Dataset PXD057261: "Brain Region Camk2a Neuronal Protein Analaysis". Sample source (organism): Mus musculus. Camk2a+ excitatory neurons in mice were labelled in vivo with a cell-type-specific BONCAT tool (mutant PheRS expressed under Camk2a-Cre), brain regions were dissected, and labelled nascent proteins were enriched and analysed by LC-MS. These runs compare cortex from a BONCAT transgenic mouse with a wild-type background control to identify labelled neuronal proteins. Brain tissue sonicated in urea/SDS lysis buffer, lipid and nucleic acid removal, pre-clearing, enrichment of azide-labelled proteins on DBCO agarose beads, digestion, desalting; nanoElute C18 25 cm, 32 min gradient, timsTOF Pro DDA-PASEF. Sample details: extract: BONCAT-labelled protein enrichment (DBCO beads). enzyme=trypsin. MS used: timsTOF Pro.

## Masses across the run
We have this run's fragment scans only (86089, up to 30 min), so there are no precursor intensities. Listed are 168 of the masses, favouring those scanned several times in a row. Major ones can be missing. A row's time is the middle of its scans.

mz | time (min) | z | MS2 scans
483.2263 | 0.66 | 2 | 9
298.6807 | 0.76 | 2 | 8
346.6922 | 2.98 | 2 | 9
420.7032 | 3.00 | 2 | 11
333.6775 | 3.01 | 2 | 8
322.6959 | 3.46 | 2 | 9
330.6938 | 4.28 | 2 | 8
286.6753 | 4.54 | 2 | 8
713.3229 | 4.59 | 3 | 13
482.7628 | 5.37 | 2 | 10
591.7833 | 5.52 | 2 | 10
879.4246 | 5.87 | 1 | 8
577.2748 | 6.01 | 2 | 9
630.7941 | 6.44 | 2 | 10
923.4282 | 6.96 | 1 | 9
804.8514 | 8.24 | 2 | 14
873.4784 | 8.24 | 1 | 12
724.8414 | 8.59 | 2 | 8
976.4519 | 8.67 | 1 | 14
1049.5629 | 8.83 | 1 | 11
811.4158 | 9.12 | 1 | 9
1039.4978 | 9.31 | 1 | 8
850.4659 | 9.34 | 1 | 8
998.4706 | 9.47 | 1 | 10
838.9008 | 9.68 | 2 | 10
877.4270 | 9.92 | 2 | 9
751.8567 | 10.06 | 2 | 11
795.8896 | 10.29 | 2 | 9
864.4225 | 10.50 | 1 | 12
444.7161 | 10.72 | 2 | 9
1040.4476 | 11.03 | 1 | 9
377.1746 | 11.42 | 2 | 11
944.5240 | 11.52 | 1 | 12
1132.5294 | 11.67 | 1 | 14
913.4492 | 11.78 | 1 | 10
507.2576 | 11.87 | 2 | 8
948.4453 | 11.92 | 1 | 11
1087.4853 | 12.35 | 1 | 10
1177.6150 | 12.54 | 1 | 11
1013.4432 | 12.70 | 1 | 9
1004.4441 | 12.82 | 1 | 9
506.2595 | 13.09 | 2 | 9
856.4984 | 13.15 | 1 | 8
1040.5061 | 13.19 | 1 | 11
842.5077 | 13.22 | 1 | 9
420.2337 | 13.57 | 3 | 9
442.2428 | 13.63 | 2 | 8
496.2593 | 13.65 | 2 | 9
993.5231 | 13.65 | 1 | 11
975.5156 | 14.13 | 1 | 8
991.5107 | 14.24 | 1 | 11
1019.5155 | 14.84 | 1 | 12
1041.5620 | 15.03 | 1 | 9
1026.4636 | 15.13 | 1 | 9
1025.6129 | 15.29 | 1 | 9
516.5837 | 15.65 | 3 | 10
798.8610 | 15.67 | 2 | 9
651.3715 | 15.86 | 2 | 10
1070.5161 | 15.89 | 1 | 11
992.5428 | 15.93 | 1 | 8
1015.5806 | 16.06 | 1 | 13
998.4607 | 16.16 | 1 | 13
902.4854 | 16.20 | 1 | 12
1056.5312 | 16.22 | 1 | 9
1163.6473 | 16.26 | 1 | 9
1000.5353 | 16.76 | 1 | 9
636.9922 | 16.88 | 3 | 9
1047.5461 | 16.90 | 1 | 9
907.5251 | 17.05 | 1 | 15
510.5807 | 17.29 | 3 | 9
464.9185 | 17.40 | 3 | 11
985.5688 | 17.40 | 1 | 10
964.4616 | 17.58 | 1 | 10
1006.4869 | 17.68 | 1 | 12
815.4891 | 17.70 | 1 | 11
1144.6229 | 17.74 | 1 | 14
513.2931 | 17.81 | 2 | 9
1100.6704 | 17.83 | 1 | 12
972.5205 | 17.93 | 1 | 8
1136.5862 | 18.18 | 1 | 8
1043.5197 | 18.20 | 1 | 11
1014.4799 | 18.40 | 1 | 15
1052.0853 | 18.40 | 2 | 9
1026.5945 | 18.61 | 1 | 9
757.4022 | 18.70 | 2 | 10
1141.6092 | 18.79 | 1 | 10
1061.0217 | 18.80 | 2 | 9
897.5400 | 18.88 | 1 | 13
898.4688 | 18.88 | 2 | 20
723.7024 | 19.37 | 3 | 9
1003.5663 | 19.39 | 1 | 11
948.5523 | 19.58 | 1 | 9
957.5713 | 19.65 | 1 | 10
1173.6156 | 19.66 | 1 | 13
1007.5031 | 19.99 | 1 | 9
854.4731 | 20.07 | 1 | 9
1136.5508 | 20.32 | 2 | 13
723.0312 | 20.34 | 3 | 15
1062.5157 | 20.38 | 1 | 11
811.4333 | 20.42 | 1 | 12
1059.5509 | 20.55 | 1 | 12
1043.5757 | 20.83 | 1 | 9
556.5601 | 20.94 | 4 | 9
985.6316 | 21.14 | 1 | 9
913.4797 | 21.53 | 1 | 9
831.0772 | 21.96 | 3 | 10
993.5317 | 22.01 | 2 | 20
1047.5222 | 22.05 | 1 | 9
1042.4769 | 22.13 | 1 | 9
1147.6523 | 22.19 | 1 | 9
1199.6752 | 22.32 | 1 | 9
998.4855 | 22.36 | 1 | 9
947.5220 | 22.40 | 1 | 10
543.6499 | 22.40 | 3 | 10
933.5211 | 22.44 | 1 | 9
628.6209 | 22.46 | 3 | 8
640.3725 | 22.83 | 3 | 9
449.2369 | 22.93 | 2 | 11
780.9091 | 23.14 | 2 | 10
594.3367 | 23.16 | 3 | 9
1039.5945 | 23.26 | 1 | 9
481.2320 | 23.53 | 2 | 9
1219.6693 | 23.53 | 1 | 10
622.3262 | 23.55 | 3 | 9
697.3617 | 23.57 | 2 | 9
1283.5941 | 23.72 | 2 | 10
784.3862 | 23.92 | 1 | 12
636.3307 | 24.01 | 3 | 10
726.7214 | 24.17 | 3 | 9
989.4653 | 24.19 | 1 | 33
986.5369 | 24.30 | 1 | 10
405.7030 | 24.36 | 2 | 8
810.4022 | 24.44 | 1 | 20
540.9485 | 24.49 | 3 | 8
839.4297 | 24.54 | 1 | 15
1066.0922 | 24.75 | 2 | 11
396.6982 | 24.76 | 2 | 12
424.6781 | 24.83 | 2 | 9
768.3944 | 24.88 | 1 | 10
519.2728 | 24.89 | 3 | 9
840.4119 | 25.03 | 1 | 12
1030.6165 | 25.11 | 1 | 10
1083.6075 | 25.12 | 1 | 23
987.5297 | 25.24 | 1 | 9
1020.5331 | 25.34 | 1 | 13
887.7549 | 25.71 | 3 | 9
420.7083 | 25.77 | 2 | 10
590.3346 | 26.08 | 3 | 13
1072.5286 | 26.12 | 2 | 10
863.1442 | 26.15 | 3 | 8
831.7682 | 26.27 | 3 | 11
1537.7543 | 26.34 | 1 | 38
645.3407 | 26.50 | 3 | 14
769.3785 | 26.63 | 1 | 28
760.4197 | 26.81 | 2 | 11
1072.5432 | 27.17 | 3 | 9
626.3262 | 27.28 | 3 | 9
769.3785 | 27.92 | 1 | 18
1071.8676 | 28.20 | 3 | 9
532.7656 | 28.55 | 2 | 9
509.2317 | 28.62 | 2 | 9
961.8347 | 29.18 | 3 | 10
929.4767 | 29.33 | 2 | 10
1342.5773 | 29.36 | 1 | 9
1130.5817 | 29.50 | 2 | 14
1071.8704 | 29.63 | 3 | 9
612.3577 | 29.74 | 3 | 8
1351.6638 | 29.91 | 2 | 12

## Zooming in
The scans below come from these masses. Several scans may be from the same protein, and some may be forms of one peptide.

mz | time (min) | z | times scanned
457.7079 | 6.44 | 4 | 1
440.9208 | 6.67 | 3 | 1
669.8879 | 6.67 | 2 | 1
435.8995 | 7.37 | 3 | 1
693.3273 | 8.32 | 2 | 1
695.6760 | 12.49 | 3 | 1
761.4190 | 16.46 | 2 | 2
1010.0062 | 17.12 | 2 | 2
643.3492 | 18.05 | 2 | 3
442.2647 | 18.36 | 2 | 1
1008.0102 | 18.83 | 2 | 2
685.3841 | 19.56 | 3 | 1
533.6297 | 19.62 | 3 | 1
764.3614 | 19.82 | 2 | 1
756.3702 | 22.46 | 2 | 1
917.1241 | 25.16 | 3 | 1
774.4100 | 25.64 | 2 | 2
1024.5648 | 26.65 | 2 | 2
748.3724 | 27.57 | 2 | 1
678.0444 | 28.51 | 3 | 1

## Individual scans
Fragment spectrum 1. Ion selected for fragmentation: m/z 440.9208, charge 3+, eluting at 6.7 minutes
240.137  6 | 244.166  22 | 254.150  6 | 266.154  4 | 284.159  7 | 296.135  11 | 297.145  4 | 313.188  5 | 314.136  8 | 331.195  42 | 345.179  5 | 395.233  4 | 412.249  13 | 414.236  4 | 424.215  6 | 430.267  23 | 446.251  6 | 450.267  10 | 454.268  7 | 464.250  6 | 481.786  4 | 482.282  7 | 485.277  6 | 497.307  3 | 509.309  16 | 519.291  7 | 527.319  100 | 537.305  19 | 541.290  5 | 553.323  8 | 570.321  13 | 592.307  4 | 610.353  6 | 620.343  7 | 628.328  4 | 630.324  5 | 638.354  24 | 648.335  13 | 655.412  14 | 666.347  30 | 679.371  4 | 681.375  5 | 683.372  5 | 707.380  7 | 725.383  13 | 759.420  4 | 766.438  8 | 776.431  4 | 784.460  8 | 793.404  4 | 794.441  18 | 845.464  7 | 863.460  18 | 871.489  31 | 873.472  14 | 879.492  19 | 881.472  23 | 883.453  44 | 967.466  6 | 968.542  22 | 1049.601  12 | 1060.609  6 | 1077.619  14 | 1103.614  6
Ranked matches: {"[-18.0106]-EIKPSEKPVSPK": "75%", "another sequence or form": "25%"}
From: Rho guanine nucleotide exchange factor 7 (Arhgef7, Q9ES28), if the peptide is right
Assignments: y2 (244.166), int. PVS (284.159), y3-18 (313.188), int. PSE (314.136), y3 (331.195), int. SEK (345.179), y4 (430.267), b8^2 (446.251), b4 (450.267), int. EKPV (454.268), y5-18 (509.309), b5-18 (519.291), y5 (527.319), b5 (537.305), a6 (638.354), b6-18 (648.335), y6 (655.412), b6 (666.347), b7-18 (776.431), y7 (784.460), b7 (794.441), y8 (871.489), y9 (968.542)

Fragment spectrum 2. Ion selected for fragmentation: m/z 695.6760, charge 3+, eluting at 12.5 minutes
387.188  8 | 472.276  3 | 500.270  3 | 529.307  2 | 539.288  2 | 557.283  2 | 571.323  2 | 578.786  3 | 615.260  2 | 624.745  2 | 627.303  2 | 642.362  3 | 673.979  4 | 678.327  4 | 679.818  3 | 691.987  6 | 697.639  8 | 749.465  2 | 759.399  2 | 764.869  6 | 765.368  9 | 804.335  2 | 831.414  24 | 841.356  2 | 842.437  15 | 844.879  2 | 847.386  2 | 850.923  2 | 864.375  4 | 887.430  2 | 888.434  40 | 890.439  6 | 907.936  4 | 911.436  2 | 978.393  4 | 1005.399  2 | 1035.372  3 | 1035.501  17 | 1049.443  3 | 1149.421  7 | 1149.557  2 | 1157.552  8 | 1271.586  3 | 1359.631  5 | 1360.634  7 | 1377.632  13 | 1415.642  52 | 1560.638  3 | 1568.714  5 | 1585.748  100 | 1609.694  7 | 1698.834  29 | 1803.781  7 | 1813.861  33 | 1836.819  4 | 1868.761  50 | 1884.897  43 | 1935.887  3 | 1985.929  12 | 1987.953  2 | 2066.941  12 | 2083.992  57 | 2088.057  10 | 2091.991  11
Ranked matches: {"VTADIGLGSDSVC[+57.0215]ARPSSHR": "99%"}
From: Rho guanine nucleotide exchange factor 7 (Arhgef7, Q9ES28)
Assignments: b4 (387.188), a5 (472.276), b5 (500.270), b6-18 (539.288), y10^2 (578.786), y12^2 (679.818), y14^2 (764.869), y14^2 iso1 (765.368), b18^2 (887.430), b10-18 (911.436), y11 (1271.586), y13 (1415.642), y15-17 (1568.714), y15 (1585.748), y16 (1698.834), y17 (1813.861), y18 (1884.897), y19 (1985.929)

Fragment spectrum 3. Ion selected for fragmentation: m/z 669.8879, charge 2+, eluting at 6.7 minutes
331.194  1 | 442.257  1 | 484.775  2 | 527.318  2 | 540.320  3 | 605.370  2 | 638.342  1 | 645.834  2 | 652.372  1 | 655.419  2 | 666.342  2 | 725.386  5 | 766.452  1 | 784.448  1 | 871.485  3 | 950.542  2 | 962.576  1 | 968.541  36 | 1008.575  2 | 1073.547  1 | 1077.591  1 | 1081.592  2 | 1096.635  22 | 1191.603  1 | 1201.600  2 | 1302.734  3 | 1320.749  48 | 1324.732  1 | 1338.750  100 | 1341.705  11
Ranked matches: {"EIKPSEKPVSPK": "99%"}
From: Rho guanine nucleotide exchange factor 7 (Arhgef7, Q9ES28)
Assignments: y3 (331.194), y9^2 (484.775), y5 (527.318), y11^2 (605.370), y6 (655.419), b6-18 (666.342), y7-18 (766.452), y7 (784.448), y8 (871.485), y9-18 (950.542), y9 (968.541), b9 (1008.575), b10-18 (1077.591), y10 (1096.635)

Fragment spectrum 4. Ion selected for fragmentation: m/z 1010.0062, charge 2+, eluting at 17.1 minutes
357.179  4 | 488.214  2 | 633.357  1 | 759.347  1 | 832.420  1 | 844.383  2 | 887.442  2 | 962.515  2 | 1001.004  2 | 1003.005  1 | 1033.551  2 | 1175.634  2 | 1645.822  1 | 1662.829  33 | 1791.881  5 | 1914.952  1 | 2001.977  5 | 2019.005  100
Ranked matches: {"NLEPEW[+3.9949]AAAATEVKEQTK": "35%", "another sequence or form": "65%"}
From: Protein disulfide-isomerase A6 (Pdia6, Q922R8), if the peptide is right
Assignments: b3 (357.179), int. PEW[+3.9949]A (488.214), y5 (633.357), b7 (844.383), y16-18^2 (887.442), y8 (962.515), prec-18^2 (1001.004), y9 (1033.551), y11 (1175.634), y15-17 (1645.822), y15 (1662.829), y16 (1791.881), prec (2019.005)

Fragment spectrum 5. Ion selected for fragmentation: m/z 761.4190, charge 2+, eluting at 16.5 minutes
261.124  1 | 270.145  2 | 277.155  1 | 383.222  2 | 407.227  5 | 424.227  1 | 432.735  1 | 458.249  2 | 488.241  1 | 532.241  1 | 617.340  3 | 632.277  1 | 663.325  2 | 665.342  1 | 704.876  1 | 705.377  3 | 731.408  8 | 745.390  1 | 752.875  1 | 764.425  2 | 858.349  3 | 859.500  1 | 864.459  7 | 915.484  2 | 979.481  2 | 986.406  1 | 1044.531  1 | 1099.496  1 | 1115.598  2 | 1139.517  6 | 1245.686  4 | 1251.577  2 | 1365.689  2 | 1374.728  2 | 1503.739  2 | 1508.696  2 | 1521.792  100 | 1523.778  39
Ranked matches: {"IYADSLKPNIPYK": "90%"}
From: Afadin (Afdn, Q9QZQ1)
Assignments: b2 (277.155), y3 (407.227), b5-18 (532.241), y5-17 (617.340), b6 (663.325), y12^2 (704.876), y6 (731.408), y7 (859.500), b10 (1115.598), y11 (1245.686)

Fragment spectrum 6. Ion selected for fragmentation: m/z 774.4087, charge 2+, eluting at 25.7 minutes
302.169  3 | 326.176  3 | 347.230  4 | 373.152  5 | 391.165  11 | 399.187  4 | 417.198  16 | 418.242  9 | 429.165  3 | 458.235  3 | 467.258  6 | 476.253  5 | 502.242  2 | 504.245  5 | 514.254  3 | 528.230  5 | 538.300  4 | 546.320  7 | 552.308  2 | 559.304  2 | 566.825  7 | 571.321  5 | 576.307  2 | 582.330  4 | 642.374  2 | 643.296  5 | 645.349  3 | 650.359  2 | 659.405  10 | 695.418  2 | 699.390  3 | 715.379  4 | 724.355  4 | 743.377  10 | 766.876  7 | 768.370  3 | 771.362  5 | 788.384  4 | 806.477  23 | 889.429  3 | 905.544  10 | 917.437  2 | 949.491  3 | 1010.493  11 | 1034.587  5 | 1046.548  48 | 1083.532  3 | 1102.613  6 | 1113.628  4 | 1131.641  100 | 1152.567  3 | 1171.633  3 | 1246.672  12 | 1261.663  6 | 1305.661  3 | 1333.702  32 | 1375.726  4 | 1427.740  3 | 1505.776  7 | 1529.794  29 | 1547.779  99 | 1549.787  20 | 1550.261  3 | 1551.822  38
Ranked matches: {"TISDPEVFLQASLK": "90%"}
From: Rho guanine nucleotide exchange factor 7 (Arhgef7, Q9ES28)
Assignments: b3 (302.169), y3 (347.230), b4-18 (399.187), b4 (417.198), int. SDPE (429.165), b5 (514.254), y5 (546.320), y6-17 (642.374), b6 (643.296), y6 (659.405), y13-17^2 (715.379), b7-18 (724.355), y7 (806.477), b8 (889.429), y8 (905.544), y9 (1034.587), y10-18 (1113.628), y10 (1131.641), y11 (1246.672), y12 (1333.702)

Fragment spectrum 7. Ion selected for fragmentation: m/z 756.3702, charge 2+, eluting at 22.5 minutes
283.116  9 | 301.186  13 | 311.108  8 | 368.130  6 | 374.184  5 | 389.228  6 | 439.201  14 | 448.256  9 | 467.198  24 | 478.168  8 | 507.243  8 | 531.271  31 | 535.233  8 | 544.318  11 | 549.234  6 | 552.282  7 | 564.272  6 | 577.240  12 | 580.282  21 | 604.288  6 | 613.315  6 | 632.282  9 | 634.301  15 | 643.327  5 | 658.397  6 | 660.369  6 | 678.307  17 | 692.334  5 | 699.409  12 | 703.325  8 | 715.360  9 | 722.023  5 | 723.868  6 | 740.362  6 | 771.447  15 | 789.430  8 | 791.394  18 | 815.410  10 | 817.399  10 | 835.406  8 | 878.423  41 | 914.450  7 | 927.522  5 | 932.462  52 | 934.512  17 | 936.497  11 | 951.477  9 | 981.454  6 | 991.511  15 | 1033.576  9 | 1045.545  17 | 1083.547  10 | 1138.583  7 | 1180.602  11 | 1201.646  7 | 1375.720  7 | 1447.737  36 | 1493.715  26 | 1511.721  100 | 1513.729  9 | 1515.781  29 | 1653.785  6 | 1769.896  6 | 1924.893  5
Ranked matches: {"VGGC[+57.0215]FLSLM[+15.9949]PQMR": "90%"}
From: Rho guanine nucleotide exchange factor 7 (Arhgef7, Q9ES28)
Assignments: y4 (531.271), b6 (634.301), y5 (678.307), b7-18 (703.325), y6 (791.394), y7 (878.423), b9 (981.454), y8 (991.511), y9 (1138.583), prec (1511.721)

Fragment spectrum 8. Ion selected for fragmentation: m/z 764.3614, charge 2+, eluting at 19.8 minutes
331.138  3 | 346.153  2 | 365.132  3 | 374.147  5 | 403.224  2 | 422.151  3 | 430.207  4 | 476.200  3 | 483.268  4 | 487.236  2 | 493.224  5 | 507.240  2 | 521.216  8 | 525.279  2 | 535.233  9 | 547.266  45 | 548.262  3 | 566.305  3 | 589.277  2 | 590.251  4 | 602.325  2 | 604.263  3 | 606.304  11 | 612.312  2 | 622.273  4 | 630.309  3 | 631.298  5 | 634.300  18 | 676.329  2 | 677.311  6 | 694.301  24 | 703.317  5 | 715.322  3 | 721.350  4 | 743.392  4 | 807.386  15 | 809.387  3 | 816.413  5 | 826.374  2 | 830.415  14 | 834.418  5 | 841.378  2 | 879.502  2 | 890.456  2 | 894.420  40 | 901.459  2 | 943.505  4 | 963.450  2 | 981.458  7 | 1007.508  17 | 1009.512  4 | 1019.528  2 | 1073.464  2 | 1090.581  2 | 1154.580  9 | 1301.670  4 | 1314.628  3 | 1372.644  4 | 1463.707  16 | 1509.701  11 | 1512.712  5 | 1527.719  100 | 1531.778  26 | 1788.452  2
Relative to scan 7, this peptide measures about 15.98 Da heavier. Recurring here: scan 7's b6 and b9. Moved by the same mass: that scan's y4 to 547.266, y5 to 694.301, y6 to 807.386, y7 to 894.420, y8 to 1007.508.
Ranked matches: {"VGGC[+57.0215]FLSLM[+15.9949]PQM[+15.9949]R": "99%"}
From: Rho guanine nucleotide exchange factor 7 (Arhgef7, Q9ES28)
Assignments: a4 (346.153), b4 (374.147), int. GGC[+57.0215]F (422.151), y4-64 (483.268), a5 (493.224), b5 (521.216), y4 (547.266), a6 (606.304), b6 (634.300), y11-18^2 (677.311), y5 (694.301), b7-18 (703.317), y6-64 (743.392), y6 (807.386), b8-18 (816.413), y7-64 (830.415), b8 (834.418), y7 (894.420), y8-64 (943.505), b9-18 (963.450), b9 (981.458), y8 (1007.508), y9 (1154.580), prec (1527.719)

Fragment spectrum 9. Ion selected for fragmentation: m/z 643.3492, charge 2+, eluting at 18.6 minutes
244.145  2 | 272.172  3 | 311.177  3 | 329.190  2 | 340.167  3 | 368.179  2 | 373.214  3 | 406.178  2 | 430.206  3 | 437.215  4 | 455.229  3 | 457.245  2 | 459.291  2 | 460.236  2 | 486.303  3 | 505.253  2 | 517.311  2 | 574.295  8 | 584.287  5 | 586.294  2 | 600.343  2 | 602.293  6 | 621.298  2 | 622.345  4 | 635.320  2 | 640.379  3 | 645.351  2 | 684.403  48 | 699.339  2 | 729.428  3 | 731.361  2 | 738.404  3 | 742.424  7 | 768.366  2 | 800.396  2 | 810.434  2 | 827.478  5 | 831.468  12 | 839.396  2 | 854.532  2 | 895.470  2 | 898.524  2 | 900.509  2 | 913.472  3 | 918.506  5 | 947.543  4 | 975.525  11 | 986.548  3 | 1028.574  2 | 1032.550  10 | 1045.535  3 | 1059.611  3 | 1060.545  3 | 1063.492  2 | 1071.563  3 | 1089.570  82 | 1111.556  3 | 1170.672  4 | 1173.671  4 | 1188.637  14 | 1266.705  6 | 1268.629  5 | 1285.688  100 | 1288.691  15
Ranked matches: {"PVGGGSFPTITPR": "99%"}
From: Protein disulfide-isomerase A6 (Pdia6, Q922R8)
Assignments: y2 (272.172), b4 (311.177), y3 (373.214), b6-18 (437.215), b6 (455.229), y4 (486.303), a7 (574.295), b7-18 (584.287), b7 (602.293), y6 (684.403), b8 (699.339), b9 (800.396), y7 (831.468), b10-18 (895.470), y8-18 (900.509), b10 (913.472), y8 (918.506), y9 (975.525), y10 (1032.550), y11-18 (1071.563), y11 (1089.570), b12 (1111.556), y12 (1188.637), prec (1285.688)

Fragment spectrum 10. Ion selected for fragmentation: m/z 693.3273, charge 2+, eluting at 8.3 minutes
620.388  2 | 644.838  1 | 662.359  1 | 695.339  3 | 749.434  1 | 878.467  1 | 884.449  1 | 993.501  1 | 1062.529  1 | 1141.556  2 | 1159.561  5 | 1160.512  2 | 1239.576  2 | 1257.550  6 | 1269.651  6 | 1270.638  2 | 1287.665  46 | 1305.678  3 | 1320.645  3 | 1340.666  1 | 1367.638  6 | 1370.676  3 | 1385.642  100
Ranked matches: {"KPS[+79.9663]DEEFAVRK": "90%"}
From: Rho guanine nucleotide exchange factor 7 (Arhgef7, Q9ES28)
Assignments: y5 (620.388), y6 (749.434), y7 (878.467), y8 (993.501), y9-98 (1062.529), b10-98 (1141.556), y10-98 (1159.561), y9 (1160.512), y10 (1257.550), prec (1385.642)

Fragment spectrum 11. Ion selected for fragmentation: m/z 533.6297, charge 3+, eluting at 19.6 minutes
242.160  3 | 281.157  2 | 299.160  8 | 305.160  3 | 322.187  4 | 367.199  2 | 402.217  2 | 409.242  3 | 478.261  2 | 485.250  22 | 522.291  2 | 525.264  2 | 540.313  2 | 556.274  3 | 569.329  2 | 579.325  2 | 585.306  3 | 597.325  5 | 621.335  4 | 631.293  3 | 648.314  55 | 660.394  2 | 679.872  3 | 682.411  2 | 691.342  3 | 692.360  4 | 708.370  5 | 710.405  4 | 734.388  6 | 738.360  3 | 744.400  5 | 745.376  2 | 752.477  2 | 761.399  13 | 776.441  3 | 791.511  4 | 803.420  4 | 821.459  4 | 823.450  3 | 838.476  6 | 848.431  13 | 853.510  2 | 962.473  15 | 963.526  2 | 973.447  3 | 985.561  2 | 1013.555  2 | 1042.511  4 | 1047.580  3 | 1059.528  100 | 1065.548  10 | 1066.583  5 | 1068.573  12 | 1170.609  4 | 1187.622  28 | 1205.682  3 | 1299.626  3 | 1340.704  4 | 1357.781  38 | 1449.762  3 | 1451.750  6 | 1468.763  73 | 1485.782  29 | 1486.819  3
Ranked matches: {"LQGLKPNSLYYFR": "99%"}
From: Receptor-type tyrosine-protein phosphatase delta (Ptprd, Q64487)
Assignments: y2-17 (305.160), y2 (322.187), y3 (485.250), y9-18^2 (585.306), y4-17 (631.293), y4 (648.314), y12-18^2 (734.388), y5 (761.399), b8-17 (821.459), b8 (838.476), y6 (848.431), y7 (962.473), y8 (1059.528), y9 (1187.622), y11-17 (1340.704), y12-17 (1468.763), y12 (1485.782)

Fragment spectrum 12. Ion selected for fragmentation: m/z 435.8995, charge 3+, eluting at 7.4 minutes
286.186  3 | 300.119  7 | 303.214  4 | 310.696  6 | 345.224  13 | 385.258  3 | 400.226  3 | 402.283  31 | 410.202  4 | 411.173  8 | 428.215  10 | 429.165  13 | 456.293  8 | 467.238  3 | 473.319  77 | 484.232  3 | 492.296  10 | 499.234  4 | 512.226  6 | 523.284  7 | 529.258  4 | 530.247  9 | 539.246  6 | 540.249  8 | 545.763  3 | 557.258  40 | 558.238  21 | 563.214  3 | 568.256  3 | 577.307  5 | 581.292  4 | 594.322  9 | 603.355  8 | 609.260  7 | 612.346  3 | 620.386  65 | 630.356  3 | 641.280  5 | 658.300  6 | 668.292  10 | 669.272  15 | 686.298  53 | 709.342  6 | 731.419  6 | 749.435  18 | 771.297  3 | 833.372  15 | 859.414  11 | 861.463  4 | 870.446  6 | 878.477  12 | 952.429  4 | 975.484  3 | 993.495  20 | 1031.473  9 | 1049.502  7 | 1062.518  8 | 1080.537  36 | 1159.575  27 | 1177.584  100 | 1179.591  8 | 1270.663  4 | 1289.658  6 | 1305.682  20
Against scan 10, the neutral mass is about 79.96 Da lighter. The peaks in common include scan 10's y5, y6, y7 and y8. Moved by the same mass: that scan's y9 to 1080.537, y10 to 1177.584.
Ranked matches: {"KPSDEEFAVRK": "99%"}
From: Rho guanine nucleotide exchange factor 7 (Arhgef7, Q9ES28)
Assignments: y2-17 (286.186), int. PSD (300.119), y2 (303.214), y5^2 (310.696), y3-17 (385.258), y3 (402.283), b4-18 (410.202), b4 (428.215), int. PSDE (429.165), y4-17 (456.293), y4 (473.319), a5 (529.258), b5-18 (539.246), b5 (557.258), y5-17 (603.355), y5 (620.386), a6 (658.300), b6-18 (668.292), b6-17 (669.272), b6 (686.298), y6-18 (731.419), y6 (749.435), b7 (833.372), y7 (878.477), y8-18 (975.484), y8 (993.495), y9-18 (1062.518), y9 (1080.537), b10 (1159.575), y10 (1177.584), prec (1305.682)

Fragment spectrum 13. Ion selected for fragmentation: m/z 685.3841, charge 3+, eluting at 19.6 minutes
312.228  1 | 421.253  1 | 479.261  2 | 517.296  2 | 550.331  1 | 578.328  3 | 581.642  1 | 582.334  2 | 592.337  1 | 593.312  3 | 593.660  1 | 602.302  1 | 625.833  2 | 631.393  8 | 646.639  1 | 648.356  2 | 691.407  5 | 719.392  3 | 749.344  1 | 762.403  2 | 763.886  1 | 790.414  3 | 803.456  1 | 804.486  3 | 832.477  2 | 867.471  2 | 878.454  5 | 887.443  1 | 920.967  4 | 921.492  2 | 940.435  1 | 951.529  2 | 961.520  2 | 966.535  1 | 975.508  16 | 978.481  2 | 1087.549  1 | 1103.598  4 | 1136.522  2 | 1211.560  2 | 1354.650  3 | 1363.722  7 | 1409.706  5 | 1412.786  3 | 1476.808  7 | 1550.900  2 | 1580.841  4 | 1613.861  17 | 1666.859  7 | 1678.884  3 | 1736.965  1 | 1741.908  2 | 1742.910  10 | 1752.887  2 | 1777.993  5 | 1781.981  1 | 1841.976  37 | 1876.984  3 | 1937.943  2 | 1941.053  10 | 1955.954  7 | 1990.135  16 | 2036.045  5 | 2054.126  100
Ranked matches: {"IVVEHIIM[+15.9949]KPSC[+57.0215]PLFVR": "99%"}
From: Transmembrane protein 33 (Tmem33, Q9CR67)
Assignments: b3 (312.228), y3 (421.253), int. VEHI (479.261), a5 (550.331), b5 (578.328), y14^3 (581.642), y5 (631.393), b6 (691.407), y7 (878.454), y15^2 (921.492), b8 (951.529), y8 (975.508), y9 (1103.598), y11 (1363.722), y12 (1476.808), y13 (1613.861), y14 (1742.910), y15 (1841.976), y16 (1941.053), prec (2054.126)

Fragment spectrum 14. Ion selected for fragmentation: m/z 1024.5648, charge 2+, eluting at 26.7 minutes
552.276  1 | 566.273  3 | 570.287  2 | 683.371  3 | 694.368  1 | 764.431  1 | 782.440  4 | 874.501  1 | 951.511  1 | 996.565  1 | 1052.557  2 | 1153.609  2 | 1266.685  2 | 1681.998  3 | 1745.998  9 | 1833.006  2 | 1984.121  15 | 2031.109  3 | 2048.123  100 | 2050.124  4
Ranked matches: {"GASSPGILVLTTGLSKPFM[+15.9949]R": "99%"}
From: Rho guanine nucleotide exchange factor 7 (Arhgef7, Q9ES28)
Assignments: b7-18 (552.276), y4 (566.273), b7 (570.287), b8 (683.371), y5 (694.368), b9-18 (764.431), b9 (782.440), y8 (951.511), b11 (996.565), y9 (1052.557), y10 (1153.609), y11 (1266.685), y16-64 (1681.998), y16 (1745.998), y17 (1833.006), prec (2048.123)

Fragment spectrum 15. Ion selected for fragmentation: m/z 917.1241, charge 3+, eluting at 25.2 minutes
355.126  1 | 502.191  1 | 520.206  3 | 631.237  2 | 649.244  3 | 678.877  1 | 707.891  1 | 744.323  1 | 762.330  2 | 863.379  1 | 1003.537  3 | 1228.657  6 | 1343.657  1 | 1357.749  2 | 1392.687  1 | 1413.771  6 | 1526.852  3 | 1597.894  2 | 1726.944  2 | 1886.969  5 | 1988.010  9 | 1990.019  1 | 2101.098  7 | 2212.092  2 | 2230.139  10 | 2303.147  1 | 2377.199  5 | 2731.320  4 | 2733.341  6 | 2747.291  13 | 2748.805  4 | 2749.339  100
Ranked matches: {"EGDAFELTC[+57.0215]EAIGKPQPVM[+15.9949]VTWVR": "99%"}
From: Cell adhesion molecule 1 (Cadm1, Q8R5M8)
Assignments: b4-18 (355.126), b5-18 (502.191), b5 (520.206), b6-18 (631.237), b6 (649.244), y11^2 (678.877), b7-18 (744.323), b7 (762.330), b8 (863.379), y8 (1003.537), y10 (1228.657), y12 (1413.771), y13 (1526.852), y14 (1597.894), y15 (1726.944), y16 (1886.969), y17 (1988.010), y18 (2101.098), y19 (2230.139), y20 (2377.199), prec (2749.339)

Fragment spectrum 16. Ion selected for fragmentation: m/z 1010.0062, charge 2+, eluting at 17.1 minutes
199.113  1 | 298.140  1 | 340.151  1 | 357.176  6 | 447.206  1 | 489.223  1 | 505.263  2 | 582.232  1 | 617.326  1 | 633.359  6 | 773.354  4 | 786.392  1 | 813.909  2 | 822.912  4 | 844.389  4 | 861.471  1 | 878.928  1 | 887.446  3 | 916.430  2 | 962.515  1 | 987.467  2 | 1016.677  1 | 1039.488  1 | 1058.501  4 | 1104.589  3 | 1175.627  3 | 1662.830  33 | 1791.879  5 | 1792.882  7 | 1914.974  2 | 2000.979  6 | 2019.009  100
Ranked matches: {"NLEPEW[+3.9949]AAAATEVKEQTK": "85%", "another sequence or form": "15%"}
From: Protein disulfide-isomerase A6 (Pdia6, Q922R8)
Assignments: b3-17 (340.151), b3 (357.176), y4 (505.263), y5 (633.359), b6 (773.354), y15-18^2 (822.912), b7 (844.389), y7 (861.471), y16-18^2 (887.446), y8 (962.515), b10-18 (1039.488), y10 (1104.589), y11 (1175.627), y15 (1662.830), y16 (1791.879), y16 iso1 (1792.882), prec (2019.009)

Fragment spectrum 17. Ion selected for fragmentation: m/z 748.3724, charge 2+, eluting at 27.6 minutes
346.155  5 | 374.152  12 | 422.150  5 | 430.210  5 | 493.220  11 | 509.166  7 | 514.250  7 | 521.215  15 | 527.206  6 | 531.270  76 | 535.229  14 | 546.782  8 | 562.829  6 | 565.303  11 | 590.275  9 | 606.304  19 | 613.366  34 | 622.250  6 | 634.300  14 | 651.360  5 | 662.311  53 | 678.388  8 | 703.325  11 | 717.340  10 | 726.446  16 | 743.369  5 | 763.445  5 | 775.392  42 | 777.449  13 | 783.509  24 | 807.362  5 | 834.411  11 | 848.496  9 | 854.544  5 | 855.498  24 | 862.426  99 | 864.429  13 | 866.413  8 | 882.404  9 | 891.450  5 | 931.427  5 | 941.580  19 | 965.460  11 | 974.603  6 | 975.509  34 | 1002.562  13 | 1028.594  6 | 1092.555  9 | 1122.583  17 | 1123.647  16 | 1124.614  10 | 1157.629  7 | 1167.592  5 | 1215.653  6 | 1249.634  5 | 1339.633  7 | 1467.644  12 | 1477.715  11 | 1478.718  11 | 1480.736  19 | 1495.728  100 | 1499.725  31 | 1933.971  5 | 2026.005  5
Compared with scan 7, the neutral mass is about 16.00 Da lighter. Recurring here: scan 7's b6 and y4. Moved by the same mass: that scan's b9 to 965.460, y5 to 662.311, y6 to 775.392, y7 to 862.426, y8 to 975.509.
Ranked matches: {"VGGC[+57.0215]FLSLMPQMR": "90%"}
From: Rho guanine nucleotide exchange factor 7 (Arhgef7, Q9ES28)
Assignments: a4 (346.155), b4 (374.152), int. GGC[+57.0215]F (422.150), a5 (493.220), y4-17 (514.250), b5 (521.215), y4 (531.270), a6 (606.304), b6 (634.300), y5 (662.311), b7-18 (703.325), y6 (775.392), b8 (834.411), y7 (862.426), b9 (965.460), y8 (975.509), y9 (1122.583), y11 (1339.633), prec (1495.728)
Likely co-fragmented peptide: EAEYFELPELVR (2+, m/z 747.88): y5 (613.366), y6 (726.446), y7 (855.498), y8 (1002.562)

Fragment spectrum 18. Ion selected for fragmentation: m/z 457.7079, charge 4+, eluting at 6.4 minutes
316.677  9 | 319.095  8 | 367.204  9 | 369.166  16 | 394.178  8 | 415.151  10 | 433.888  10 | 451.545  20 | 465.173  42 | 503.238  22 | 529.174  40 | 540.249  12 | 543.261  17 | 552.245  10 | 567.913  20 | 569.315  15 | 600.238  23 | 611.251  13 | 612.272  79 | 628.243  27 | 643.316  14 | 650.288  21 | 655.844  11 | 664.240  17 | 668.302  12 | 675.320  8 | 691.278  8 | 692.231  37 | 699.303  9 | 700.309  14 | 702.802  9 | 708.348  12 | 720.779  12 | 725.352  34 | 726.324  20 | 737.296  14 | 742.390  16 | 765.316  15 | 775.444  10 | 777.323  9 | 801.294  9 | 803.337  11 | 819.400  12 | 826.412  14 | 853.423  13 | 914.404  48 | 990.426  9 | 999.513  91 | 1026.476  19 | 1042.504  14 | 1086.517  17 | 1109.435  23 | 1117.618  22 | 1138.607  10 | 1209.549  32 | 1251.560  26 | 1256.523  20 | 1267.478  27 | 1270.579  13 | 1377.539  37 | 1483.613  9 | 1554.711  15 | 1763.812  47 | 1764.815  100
Ranked matches: {"HM[+15.9949]EDYHPDRQDIQK": "90%"}
From: Rho guanine nucleotide exchange factor 7 (Arhgef7, Q9ES28)
Assignments: b6^2 (415.151), y10^3 (433.888), b4-64 (465.173), b4 (529.174), a5 (664.240), b5 (692.231), b11^2 (720.779), b12^2 (777.323), prec^2 (914.404), y8 (999.513)

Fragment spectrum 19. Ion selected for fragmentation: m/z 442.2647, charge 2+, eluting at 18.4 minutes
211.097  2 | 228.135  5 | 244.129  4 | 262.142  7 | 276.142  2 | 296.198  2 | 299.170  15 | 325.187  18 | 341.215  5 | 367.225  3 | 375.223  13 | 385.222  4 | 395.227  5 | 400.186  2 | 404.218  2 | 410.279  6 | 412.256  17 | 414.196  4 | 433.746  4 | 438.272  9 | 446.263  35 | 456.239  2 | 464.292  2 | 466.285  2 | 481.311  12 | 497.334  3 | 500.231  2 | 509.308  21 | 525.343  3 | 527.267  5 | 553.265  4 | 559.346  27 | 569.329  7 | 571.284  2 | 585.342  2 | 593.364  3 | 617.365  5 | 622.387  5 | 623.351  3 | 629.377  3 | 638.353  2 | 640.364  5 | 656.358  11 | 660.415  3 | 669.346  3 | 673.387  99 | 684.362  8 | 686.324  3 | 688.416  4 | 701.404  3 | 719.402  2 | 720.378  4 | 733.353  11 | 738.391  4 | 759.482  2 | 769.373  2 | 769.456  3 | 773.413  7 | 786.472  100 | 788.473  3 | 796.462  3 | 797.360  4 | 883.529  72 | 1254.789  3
Ranked matches: {"PLNIAIDK": "99%"}
From: Catenin alpha-2 (Ctnna2, Q61301)
Assignments: int. LN (228.135), y2-18 (244.129), y2 (262.142), int. NIA (299.170), b3 (325.187), y3 (375.223), y7-17^2 (385.222), a4 (410.279), int. LNIA (412.256), b4 (438.272), y4 (446.263), a5 (481.311), b5 (509.308), y5 (559.346), b6 (622.387), y6-17 (656.358), y6 (673.387), b7-18 (719.402), y7-17 (769.456), y7 (786.472), prec (883.529)

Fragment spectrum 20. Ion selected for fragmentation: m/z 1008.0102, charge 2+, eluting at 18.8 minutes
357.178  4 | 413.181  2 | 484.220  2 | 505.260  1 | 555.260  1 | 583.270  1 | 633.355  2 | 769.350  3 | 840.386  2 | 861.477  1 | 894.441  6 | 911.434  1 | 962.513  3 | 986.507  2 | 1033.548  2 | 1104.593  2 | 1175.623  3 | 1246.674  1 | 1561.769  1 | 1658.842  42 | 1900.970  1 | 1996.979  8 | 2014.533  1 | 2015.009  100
Relative to scan 16, this peptide measures about 3.99 Da lighter. Shared peaks include scan 16's b3, y4, y5, y8, y10 and y11. Moved by the same mass: scan 16's b6 to 769.350, b7 to 840.386, y15 to 1658.842.
Ranked matches: {"NLEPEWAAAATEVKEQTK": "99%"}
From: Protein disulfide-isomerase A6 (Pdia6, Q922R8)
Assignments: b3 (357.178), int. PEW (413.181), int. PEWA (484.220), y4 (505.260), b5 (583.270), y5 (633.355), b6 (769.350), b7 (840.386), y16^2 (894.441), b8 (911.434), y8 (962.513), y9 (1033.548), y10 (1104.593), y11 (1175.623), y12 (1246.674), y14 (1561.769), y15 (1658.842), y17 (1900.970), prec (2015.009)

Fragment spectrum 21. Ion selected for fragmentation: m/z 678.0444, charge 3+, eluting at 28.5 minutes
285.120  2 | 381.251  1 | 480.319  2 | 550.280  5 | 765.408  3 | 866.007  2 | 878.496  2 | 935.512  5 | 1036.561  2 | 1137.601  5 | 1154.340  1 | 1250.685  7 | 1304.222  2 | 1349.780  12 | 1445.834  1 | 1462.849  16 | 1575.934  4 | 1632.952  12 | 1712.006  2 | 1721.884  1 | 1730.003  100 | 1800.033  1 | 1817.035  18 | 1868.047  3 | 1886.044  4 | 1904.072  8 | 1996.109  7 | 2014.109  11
Compared with scan 14, this peptide measures about 16.00 Da lighter. Moved by the same mass: that scan's y4 to 550.280, y8 to 935.512, y9 to 1036.561, y10 to 1137.601, y11 to 1250.685.
Ranked matches: {"GASSPGILVLTTGLSKPFMR": "99%"}
From: Rho guanine nucleotide exchange factor 7 (Arhgef7, Q9ES28)
Assignments: b4-18 (285.120), int. PGIL (381.251), int. PGILV (480.319), y4 (550.280), y6 (765.408), y7 (878.496), y8 (935.512), y9 (1036.561), y10 (1137.601), y11 (1250.685), y13-17 (1445.834), y13 (1462.849), y14 (1575.934), y15 (1632.952), y16-18 (1712.006), y16 (1730.003), y17 (1817.035), y18-18 (1886.044), y18 (1904.072)

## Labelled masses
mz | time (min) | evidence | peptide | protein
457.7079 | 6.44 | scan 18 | HM[+15.9949]EDYHPDRQDIQK | Arhgef7
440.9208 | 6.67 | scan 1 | [-18.0106]-EIKPSEKPVSPK (uncertain) | Arhgef7, if the peptide is right
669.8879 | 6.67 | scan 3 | EIKPSEKPVSPK | Arhgef7
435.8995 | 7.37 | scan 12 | KPSDEEFAVRK | Arhgef7
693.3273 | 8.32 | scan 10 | KPS[+79.9663]DEEFAVRK | Arhgef7
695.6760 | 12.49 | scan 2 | VTADIGLGSDSVC[+57.0215]ARPSSHR | Arhgef7
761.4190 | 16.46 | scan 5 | IYADSLKPNIPYK | Afdn
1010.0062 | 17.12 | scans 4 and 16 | NLEPEW[+3.9949]AAAATEVKEQTK | Pdia6
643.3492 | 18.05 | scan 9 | PVGGGSFPTITPR | Pdia6
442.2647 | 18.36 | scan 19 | PLNIAIDK | Ctnna2
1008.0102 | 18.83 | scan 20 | NLEPEWAAAATEVKEQTK | Pdia6
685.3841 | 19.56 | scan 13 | IVVEHIIM[+15.9949]KPSC[+57.0215]PLFVR | Tmem33
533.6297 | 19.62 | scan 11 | LQGLKPNSLYYFR | Ptprd
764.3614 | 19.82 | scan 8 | VGGC[+57.0215]FLSLM[+15.9949]PQM[+15.9949]R | Arhgef7
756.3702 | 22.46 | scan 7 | VGGC[+57.0215]FLSLM[+15.9949]PQMR | Arhgef7
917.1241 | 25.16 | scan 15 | EGDAFELTC[+57.0215]EAIGKPQPVM[+15.9949]VTWVR | Cadm1
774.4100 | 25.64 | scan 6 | TISDPEVFLQASLK | Arhgef7
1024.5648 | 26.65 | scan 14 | GASSPGILVLTTGLSKPFM[+15.9949]R | Arhgef7
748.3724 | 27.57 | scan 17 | VGGC[+57.0215]FLSLMPQMR | Arhgef7
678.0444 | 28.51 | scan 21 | GASSPGILVLTTGLSKPFMR | Arhgef7

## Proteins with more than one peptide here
- Scans 2, 3, 6, 7, 8, 10, 12, 14, 17, 18 and 21: 7 peptides of Rho guanine nucleotide exchange factor 7 (Arhgef7, Q9ES28). These scans cover residues 23-36, 110-129, 219-230, 325-337, 369-388, 402-415 and 671-681 of its 862 residues. Scan 1 may belong here too.
- Scans 9, 16 and 20: 2 peptides of Protein disulfide-isomerase A6 (Pdia6, Q922R8). These scans cover residues 195-212 and 397-409 of its 440 residues. Scan 4 may belong here too.